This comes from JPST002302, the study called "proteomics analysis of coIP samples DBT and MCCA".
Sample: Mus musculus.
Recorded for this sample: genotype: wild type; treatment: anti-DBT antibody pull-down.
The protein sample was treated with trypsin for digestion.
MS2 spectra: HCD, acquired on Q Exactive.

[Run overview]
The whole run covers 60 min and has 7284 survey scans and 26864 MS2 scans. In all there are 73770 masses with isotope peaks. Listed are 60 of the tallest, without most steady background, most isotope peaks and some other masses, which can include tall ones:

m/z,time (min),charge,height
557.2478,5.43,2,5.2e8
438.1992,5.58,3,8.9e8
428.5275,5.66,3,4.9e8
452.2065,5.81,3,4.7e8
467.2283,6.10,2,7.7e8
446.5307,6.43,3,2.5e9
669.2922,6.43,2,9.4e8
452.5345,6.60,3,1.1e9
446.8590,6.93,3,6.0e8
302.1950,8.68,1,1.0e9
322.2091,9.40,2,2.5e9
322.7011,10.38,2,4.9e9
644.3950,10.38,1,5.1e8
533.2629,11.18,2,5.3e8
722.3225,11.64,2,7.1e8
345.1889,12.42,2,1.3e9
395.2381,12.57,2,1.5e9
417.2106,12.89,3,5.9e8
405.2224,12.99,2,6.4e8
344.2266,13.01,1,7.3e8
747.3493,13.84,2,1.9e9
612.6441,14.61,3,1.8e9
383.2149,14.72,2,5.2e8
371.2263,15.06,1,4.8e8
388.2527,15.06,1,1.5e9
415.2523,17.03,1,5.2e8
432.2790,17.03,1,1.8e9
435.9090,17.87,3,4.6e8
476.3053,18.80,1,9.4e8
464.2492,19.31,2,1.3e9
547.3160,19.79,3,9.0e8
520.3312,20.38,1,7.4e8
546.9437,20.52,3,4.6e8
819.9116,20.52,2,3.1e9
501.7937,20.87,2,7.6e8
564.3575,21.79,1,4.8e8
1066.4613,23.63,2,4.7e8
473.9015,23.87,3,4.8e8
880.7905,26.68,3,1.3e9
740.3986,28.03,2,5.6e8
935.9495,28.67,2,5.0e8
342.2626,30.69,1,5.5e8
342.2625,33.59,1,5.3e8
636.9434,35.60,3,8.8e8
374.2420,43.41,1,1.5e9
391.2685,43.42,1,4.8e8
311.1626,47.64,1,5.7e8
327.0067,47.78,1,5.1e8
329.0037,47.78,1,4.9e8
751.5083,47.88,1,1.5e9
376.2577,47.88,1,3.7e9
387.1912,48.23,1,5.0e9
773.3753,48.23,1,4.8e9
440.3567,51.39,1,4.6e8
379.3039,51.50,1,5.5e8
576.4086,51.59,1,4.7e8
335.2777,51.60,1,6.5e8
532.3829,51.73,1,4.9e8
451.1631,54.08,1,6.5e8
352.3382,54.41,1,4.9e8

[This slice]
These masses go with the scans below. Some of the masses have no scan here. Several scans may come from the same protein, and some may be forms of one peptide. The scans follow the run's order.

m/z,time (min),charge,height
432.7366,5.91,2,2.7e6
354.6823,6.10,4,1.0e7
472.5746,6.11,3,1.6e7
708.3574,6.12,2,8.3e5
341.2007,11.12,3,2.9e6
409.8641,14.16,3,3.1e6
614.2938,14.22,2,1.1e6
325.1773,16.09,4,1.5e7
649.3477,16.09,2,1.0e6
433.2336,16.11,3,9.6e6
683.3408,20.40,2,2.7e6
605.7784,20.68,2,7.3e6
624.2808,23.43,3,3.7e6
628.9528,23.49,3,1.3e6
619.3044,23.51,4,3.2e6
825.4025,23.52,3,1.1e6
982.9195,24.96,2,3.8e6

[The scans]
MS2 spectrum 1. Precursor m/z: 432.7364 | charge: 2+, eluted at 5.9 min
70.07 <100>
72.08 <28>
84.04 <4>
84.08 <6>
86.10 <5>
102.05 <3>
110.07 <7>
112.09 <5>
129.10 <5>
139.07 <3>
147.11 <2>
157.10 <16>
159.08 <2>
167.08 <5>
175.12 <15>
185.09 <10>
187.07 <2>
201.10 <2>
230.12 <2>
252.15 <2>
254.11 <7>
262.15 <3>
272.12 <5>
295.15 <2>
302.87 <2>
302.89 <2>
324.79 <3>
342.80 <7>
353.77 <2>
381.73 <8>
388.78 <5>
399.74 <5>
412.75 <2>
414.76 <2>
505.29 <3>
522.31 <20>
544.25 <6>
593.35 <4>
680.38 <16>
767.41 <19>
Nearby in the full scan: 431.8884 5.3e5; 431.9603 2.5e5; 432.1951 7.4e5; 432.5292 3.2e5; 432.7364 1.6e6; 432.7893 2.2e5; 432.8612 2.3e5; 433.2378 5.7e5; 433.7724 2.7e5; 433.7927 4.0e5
Assigned peaks: 175.12 -> y1 | 522.31 -> y4 | 593.35 -> y5 | 680.38 -> y6 | 767.41 -> y7 | 185.09 -> b2 | 272.12 -> b3 | 295.15 -> y2-NH3 | 505.29 -> y4-NH3 | 167.08 -> b2-H2O | 254.11 -> b3-H2O | 157.10 -> a2 | 159.08 -> internal SA | 70.07 -> immonium P | 86.10 -> immonium L/I | 110.07 -> immonium H | 112.09 -> immonium R-NH3
ID: PSSAPLHR, secure
Protein: Basement membrane-specific heparan sulfate proteoglycan core protein (Hspg2, Q05793)

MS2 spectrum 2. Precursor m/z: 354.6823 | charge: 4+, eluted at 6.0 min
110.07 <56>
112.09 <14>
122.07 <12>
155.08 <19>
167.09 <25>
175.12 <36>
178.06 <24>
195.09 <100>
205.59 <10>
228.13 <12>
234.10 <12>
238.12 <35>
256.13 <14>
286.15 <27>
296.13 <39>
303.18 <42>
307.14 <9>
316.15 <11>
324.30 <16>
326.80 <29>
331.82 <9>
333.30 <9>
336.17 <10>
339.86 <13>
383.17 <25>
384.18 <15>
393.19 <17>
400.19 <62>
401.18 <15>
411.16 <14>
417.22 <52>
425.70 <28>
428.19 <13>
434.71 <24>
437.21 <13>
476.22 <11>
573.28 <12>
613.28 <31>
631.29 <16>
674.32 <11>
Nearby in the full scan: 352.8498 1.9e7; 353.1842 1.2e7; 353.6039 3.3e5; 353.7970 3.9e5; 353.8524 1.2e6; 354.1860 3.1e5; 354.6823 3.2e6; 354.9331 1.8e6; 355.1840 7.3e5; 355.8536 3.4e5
Assigned peaks: 175.12 -> y1 | 303.18 -> y2 | 417.22 -> y3 | 195.09 -> b2 | 296.13 -> b3 | 393.19 -> b4 | 631.29 -> b6 | 316.15 -> b6²⁺ | 286.15 -> y2-NH3 | 400.19 -> y3-NH3 | 476.22 -> b5-H2O | 613.28 -> b6-H2O | 307.14 -> b6-H2O²⁺ | 384.18 -> b8-H2O²⁺ | 434.71 -> b9-H2O²⁺ | 167.09 -> a2 | 155.08 -> internal PG | 228.13 -> internal LN | 238.12 -> internal PGT-H2O | 256.13 -> internal PGT | 336.17 -> internal HTP | 437.21 -> internal HTPT | 110.07 -> immonium H | 112.09 -> immonium R-NH3
ID: GHTPTHPGTLNQR, secure
Protein: Basement membrane-specific heparan sulfate proteoglycan core protein (Hspg2, Q05793)

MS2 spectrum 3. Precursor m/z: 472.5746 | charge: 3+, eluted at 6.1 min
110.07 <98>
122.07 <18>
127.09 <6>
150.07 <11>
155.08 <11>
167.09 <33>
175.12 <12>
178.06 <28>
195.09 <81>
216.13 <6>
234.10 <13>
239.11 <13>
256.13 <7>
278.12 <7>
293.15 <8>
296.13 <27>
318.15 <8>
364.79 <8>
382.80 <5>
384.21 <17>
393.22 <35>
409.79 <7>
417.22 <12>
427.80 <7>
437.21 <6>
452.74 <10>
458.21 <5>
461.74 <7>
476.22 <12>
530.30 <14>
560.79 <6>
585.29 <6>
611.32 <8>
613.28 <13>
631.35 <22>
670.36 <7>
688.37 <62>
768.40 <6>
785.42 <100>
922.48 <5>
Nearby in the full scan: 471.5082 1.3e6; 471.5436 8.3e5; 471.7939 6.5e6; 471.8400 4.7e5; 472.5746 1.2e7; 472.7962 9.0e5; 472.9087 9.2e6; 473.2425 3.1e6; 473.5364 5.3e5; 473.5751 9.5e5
Same neutral mass as scan 2, at another charge and at about the same time. Recurring here: scan 2's b2, b3, y1 and y3.
Assigned peaks: 175.12 -> y1 | 417.22 -> y3 | 530.30 -> y4 | 631.35 -> y5 | 688.37 -> y6 | 785.42 -> y7 | 393.22 -> y7²⁺ | 922.48 -> y8 | 461.74 -> y8²⁺ | 560.79 -> y10²⁺ | 611.32 -> y11²⁺ | 195.09 -> b2 | 296.13 -> b3 | 670.36 -> y6-H2O | 768.40 -> y7-NH3 | 384.21 -> y7-H2O²⁺ | 452.74 -> y8-H2O²⁺ | 278.12 -> b3-H2O | 476.22 -> b5-H2O | 613.28 -> b6-H2O | 167.09 -> a2 | 127.09 -> internal PG-CO | 155.08 -> internal PG | 239.11 -> internal HT | 256.13 -> internal PGT | 437.21 -> internal HTPT | 110.07 -> immonium H
ID: GHTPTHPGTLNQR, secure
Protein: Basement membrane-specific heparan sulfate proteoglycan core protein (Hspg2, Q05793)

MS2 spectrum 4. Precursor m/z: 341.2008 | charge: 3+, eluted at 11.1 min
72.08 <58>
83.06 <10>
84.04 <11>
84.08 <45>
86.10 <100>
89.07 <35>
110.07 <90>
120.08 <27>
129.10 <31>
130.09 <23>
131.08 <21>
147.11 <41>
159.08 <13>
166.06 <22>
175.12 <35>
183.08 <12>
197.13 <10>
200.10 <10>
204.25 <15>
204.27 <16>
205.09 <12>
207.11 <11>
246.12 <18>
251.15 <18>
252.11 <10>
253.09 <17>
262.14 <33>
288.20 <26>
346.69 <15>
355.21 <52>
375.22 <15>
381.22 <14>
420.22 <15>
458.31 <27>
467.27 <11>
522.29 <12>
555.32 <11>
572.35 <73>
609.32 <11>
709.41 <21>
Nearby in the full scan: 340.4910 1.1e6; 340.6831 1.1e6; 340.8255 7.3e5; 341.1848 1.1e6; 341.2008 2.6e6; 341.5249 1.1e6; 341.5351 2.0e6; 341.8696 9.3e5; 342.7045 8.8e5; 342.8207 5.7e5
Assigned peaks: 175.12 -> y1 | 288.20 -> y2 | 458.31 -> y4 | 572.35 -> y5 | 709.41 -> y6 | 355.21 -> y6²⁺ | 200.10 -> b2 | 555.32 -> y5-NH3 | 346.69 -> y6-NH3²⁺ | 467.27 -> y8-NH3²⁺ | 183.08 -> b2-NH3 | 251.15 -> internal IH | 252.11 -> internal HN | 84.04 -> immonium Q-NH3 | 86.10 -> immonium L/I | 110.07 -> immonium H
ID: AQIHNGILR, secure
Protein: Basement membrane-specific heparan sulfate proteoglycan core protein (Hspg2, Q05793)

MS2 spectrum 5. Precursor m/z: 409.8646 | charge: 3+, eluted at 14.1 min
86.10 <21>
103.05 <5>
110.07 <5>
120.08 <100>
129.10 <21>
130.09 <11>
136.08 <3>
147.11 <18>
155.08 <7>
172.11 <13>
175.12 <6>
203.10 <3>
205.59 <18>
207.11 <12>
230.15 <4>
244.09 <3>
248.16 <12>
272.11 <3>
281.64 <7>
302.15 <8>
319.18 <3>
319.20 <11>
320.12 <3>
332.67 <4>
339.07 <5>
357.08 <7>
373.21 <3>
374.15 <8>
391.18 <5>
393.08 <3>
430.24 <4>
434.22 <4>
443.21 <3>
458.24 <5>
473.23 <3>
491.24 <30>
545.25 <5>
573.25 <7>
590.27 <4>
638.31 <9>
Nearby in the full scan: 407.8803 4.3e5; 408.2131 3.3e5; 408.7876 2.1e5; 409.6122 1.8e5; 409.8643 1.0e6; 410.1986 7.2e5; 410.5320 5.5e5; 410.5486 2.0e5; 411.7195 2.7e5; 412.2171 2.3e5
Assigned peaks: 147.11 -> y1 | 248.16 -> y2 | 319.20 -> y3 | 434.22 -> y4 | 491.24 -> y5 | 638.31 -> y6 | 443.21 -> b4 | 590.27 -> b5 | 129.10 -> y1-H2O | 130.09 -> y1-NH3 | 230.15 -> y2-H2O | 473.23 -> y5-H2O | 272.11 -> b2-NH3 | 573.25 -> b5-NH3 | 155.08 -> internal PG | 244.09 -> internal GDA | 302.15 -> internal PGF | 320.12 -> internal FGD | 430.24 -> internal KPGF | 120.08 -> immonium F
ID: C[Carbamidomethyl]KPGFFGDATK, secure
Protein: Basement membrane-specific heparan sulfate proteoglycan core protein (Hspg2, Q05793)

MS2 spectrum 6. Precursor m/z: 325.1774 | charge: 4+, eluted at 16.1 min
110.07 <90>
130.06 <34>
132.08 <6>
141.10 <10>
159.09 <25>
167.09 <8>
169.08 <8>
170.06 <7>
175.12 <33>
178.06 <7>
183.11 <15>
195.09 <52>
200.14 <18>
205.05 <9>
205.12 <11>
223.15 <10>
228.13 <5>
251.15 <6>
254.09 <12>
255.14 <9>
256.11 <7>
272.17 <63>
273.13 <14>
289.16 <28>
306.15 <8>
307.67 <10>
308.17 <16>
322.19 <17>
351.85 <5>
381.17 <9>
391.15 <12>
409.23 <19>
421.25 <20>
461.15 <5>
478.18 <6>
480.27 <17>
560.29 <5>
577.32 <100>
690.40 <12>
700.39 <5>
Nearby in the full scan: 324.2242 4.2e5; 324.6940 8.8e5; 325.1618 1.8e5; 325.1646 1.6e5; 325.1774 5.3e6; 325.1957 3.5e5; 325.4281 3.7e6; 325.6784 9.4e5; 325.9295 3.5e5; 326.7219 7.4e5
Assigned peaks: 175.12 -> y1 | 272.17 -> y2 | 409.23 -> y3 | 205.12 -> y3²⁺ | 480.27 -> y4 | 577.32 -> y5 | 289.16 -> y5²⁺ | 690.40 -> y6 | 228.13 -> b2 | 255.14 -> y2-NH3 | 560.29 -> y5-NH3 | 200.14 -> a2 | 167.09 -> internal GH-CO | 195.09 -> internal GH | 223.15 -> internal HI-CO | 251.15 -> internal HI | 306.15 -> internal PAH | 308.17 -> internal GHI | 381.17 -> internal WGH | 110.07 -> immonium H | 159.09 -> immonium W
ID: LNWGHIPAHPR, secure
Protein: Basement membrane-specific heparan sulfate proteoglycan core protein (Hspg2, Q05793)

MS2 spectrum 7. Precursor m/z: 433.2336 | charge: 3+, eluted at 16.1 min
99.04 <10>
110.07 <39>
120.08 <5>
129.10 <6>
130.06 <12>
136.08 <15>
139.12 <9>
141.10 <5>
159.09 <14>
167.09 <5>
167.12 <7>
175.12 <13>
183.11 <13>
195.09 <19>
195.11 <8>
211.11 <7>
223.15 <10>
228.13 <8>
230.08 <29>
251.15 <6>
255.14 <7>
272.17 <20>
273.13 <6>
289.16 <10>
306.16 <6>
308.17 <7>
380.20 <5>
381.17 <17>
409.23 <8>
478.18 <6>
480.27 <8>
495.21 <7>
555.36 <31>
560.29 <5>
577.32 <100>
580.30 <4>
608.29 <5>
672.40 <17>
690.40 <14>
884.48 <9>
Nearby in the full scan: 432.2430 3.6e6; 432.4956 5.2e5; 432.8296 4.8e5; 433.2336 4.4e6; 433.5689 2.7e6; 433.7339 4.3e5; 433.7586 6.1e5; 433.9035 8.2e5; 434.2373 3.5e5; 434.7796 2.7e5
Same neutral mass as scan 6, in a different charge state and at about the same time. Recurring here: that scan's b2, y1, y2, y3, y4, y5, y5²⁺ and y6.
Assigned peaks: 175.12 -> y1 | 272.17 -> y2 | 409.23 -> y3 | 480.27 -> y4 | 577.32 -> y5 | 289.16 -> y5²⁺ | 690.40 -> y6 | 884.48 -> y8 | 228.13 -> b2 | 608.29 -> b5 | 255.14 -> y2-NH3 | 560.29 -> y5-NH3 | 211.11 -> b2-NH3 | 580.30 -> a5 | 167.09 -> internal GH-CO | 195.09 -> internal GH | 223.15 -> internal HI-CO | 251.15 -> internal HI | 306.16 -> internal PAH | 308.17 -> internal GHI | 381.17 -> internal WGH | 495.21 -> internal NWGH | 110.07 -> immonium H | 159.09 -> immonium W
ID: LNWGHIPAHPR, secure
Protein: Basement membrane-specific heparan sulfate proteoglycan core protein (Hspg2, Q05793)

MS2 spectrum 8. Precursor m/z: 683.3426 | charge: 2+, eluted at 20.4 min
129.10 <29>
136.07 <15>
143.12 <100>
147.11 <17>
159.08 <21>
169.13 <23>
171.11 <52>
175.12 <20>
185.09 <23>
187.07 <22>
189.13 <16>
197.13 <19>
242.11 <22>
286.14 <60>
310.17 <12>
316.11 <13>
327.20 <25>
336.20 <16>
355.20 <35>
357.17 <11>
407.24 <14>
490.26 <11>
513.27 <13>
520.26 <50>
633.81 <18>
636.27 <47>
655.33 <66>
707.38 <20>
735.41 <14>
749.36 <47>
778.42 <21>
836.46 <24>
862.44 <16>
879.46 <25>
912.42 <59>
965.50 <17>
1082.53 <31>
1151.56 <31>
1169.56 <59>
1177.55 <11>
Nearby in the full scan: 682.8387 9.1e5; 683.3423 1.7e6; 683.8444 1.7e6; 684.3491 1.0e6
Assigned peaks: 175.12 -> y1 | 636.27 -> y5 | 749.36 -> y6 | 912.42 -> y7 | 1082.53 -> y9 | 1169.56 -> y10 | 633.81 -> y11²⁺ | 197.13 -> b2 | 169.13 -> a2 | 242.11 -> internal PSG | 355.20 -> internal PSGL | 136.07 -> immonium Y
ID: VPSGLYLGTC[Propionamide]ER, favoured
Protein: Basement membrane-specific heparan sulfate proteoglycan core protein (Hspg2, Q05793), if the peptide is right

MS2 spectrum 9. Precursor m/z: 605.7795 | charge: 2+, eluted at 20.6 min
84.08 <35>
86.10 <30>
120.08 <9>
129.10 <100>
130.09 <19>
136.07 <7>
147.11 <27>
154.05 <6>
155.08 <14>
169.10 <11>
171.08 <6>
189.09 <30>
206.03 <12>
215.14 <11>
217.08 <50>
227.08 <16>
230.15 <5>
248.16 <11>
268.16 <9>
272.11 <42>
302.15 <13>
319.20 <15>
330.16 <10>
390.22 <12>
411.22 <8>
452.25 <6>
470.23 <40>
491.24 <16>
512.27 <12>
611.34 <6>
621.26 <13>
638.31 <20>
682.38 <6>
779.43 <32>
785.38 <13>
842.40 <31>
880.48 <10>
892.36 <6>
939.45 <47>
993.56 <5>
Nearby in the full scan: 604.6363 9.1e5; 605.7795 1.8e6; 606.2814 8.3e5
Relative to scan 5, this peptide measures about 17.03 Da lighter. The peaks in common include scan 5's y1, y2, y3, y5 and y6.
Assigned peaks: 147.11 -> y1 | 248.16 -> y2 | 319.20 -> y3 | 491.24 -> y5 | 638.31 -> y6 | 785.38 -> y7 | 842.40 -> y8 | 939.45 -> y9 | 470.23 -> y9²⁺ | 272.11 -> b2 | 892.36 -> b8 | 129.10 -> y1-H2O | 130.09 -> y1-NH3 | 230.15 -> y2-H2O | 302.15 -> internal PGF | 621.26 -> internal PGFFGD | 84.08 -> immonium K-NH3 | 120.08 -> immonium F
ID: C[Pyro-carbamidomethyl]KPGFFGDATK, favoured
Protein: Basement membrane-specific heparan sulfate proteoglycan core protein (Hspg2, Q05793), if the peptide is right

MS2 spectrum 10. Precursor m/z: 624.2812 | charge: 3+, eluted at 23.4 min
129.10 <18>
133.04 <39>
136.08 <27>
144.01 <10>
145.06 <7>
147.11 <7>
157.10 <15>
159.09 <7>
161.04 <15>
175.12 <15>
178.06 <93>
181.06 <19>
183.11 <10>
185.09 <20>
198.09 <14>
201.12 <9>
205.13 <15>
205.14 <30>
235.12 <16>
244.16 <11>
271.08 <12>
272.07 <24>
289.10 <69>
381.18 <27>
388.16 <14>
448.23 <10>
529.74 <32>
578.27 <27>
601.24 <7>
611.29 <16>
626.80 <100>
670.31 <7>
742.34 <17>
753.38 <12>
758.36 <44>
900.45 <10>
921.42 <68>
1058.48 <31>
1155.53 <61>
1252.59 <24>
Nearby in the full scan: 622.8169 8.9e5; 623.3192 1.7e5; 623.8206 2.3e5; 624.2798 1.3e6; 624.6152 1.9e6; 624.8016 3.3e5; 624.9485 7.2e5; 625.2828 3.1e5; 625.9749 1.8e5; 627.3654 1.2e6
Assigned peaks: 175.12 -> y1 | 448.23 -> y3 | 611.29 -> y4 | 758.36 -> y5 | 921.42 -> y6 | 1058.48 -> y7 | 529.74 -> y7²⁺ | 1155.53 -> y8 | 578.27 -> y8²⁺ | 1252.59 -> y9 | 626.80 -> y9²⁺ | 670.31 -> y10²⁺ | 742.34 -> y12²⁺ | 289.10 -> b2 | 388.16 -> b3 | 271.08 -> b2-H2O | 272.07 -> b2-NH3 | 601.24 -> b6-H2O | 133.04 -> a1 | 145.06 -> internal SG | 157.10 -> internal SP-CO | 185.09 -> internal SP | 235.12 -> internal PH | 136.08 -> immonium Y | 159.09 -> immonium W
ID: C[Carbamidomethyl]QVSGSPPHYFYWSR, secure
Protein: Basement membrane-specific heparan sulfate proteoglycan core protein (Hspg2, Q05793)

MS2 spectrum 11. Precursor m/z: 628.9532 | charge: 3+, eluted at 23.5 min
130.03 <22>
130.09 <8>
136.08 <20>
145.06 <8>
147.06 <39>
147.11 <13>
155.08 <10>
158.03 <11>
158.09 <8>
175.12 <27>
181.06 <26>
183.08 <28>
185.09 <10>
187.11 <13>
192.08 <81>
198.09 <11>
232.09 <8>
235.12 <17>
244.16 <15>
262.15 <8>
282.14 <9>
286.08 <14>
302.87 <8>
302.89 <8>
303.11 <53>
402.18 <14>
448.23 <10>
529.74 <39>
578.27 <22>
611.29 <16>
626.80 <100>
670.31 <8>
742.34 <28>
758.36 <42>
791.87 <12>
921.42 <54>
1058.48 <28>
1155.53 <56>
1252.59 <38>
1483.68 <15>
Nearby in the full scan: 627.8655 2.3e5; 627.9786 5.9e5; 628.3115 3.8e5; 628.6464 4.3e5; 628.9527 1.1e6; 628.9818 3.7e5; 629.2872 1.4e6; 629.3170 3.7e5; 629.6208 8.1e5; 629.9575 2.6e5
Against scan 10, this peptide measures about 14.02 Da heavier. Recurring here: that scan's y7, y7²⁺, y8, y8²⁺, y9, y9²⁺, y10²⁺ and y12²⁺. Moved by the same mass: that scan's b2 to 303.11, b3 to 402.18.
Assigned peaks: 175.12 -> y1 | 262.15 -> y2 | 448.23 -> y3 | 611.29 -> y4 | 758.36 -> y5 | 921.42 -> y6 | 1058.48 -> y7 | 529.74 -> y7²⁺ | 1155.53 -> y8 | 578.27 -> y8²⁺ | 1252.59 -> y9 | 626.80 -> y9²⁺ | 670.31 -> y10²⁺ | 1483.68 -> y12 | 742.34 -> y12²⁺ | 791.87 -> y13²⁺ | 303.11 -> b2 | 402.18 -> b3 | 158.09 -> y1-NH3 | 286.08 -> b2-NH3 | 147.06 -> a1 | 145.06 -> internal SG | 185.09 -> internal SP | 187.11 -> internal VS | 232.09 -> internal SGS | 235.12 -> internal PH | 282.14 -> internal SPP | 136.08 -> immonium Y
ID: C[Propionamide]QVSGSPPHYFYWSR, favoured
Protein: Basement membrane-specific heparan sulfate proteoglycan core protein (Hspg2, Q05793), if the peptide is right

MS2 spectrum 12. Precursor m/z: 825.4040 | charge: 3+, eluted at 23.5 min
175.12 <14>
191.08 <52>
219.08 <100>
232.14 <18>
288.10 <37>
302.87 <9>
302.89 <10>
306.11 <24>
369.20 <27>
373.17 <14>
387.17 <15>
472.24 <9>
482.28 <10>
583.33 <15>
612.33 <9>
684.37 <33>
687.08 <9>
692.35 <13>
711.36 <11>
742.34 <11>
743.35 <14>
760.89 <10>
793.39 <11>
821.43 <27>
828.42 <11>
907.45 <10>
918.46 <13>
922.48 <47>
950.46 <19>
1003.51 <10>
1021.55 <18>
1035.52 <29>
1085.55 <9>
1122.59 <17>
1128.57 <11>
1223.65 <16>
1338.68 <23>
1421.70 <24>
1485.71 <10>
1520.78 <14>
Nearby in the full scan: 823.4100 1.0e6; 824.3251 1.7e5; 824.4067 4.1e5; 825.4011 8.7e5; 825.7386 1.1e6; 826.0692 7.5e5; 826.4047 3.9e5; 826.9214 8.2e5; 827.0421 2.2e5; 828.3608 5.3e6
Assigned peaks: 175.12 -> y1 | 232.14 -> y2 | 369.20 -> y3 | 482.28 -> y4 | 583.33 -> y5 | 684.37 -> y6 | 821.43 -> y7 | 922.48 -> y8 | 1021.55 -> y9 | 1122.59 -> y10 | 1223.65 -> y11 | 612.33 -> y11²⁺ | 1338.68 -> y12 | 1485.71 -> y13 | 743.35 -> y13²⁺ | 950.46 -> y17²⁺ | 1035.52 -> y19²⁺ | 1128.57 -> y21²⁺ | 219.08 -> b2 | 306.11 -> b3 | 1421.70 -> y13-CH4SO | 711.36 -> y13-CH4SO²⁺ | 1520.78 -> y14-CH4SO | 918.46 -> y17-CH4SO²⁺ | 1003.51 -> y19-CH4SO²⁺ | 288.10 -> b3-H2O | 387.17 -> b4-H2O | 191.08 -> a2 | 373.17 -> internal GLSD
ID: M[Oxidation]ASVGLSDIVM[Oxidation]DTTVTHTTIHGR, secure
Protein: Basement membrane-specific heparan sulfate proteoglycan core protein (Hspg2, Q05793)

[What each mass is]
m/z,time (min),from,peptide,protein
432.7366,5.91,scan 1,PSSAPLHR,Hspg2
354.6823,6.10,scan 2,GHTPTHPGTLNQR,Hspg2
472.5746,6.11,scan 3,GHTPTHPGTLNQR,Hspg2
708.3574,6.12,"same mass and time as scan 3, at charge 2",GHTPTHPGTLNQR,Hspg2
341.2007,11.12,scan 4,AQIHNGILR,Hspg2
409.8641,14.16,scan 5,C[Carbamidomethyl]KPGFFGDATK,Hspg2
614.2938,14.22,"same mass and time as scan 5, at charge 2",C[Carbamidomethyl]KPGFFGDATK,Hspg2
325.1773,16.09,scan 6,LNWGHIPAHPR,Hspg2
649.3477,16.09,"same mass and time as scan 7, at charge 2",LNWGHIPAHPR,Hspg2
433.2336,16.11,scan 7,LNWGHIPAHPR,Hspg2
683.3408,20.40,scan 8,VPSGLYLGTC[Propionamide]ER (uncertain),"Hspg2, if the peptide is right"
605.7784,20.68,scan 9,C[Pyro-carbamidomethyl]KPGFFGDATK (uncertain),"Hspg2, if the peptide is right"
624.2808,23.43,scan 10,C[Carbamidomethyl]QVSGSPPHYFYWSR,Hspg2
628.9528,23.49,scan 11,C[Propionamide]QVSGSPPHYFYWSR (uncertain),"Hspg2, if the peptide is right"
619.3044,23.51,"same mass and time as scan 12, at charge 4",M[Oxidation]ASVGLSDIVM[Oxidation]DTTVTHTTIHGR,Hspg2
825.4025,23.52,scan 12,M[Oxidation]ASVGLSDIVM[Oxidation]DTTVTHTTIHGR,Hspg2
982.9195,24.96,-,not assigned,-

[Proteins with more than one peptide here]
- Scans 1, 2, 3, 4, 5, 6, 7, 10 and 12: 7 peptides of Basement membrane-specific heparan sulfate proteoglycan core protein (Hspg2, Q05793). These scans cover residues 442-452, 648-660, 702-724, 795-805, 1019-1026, 1697-1711 and 1910-1918 of its 3707 residues. Scans 8, 9 and 11 may belong here too.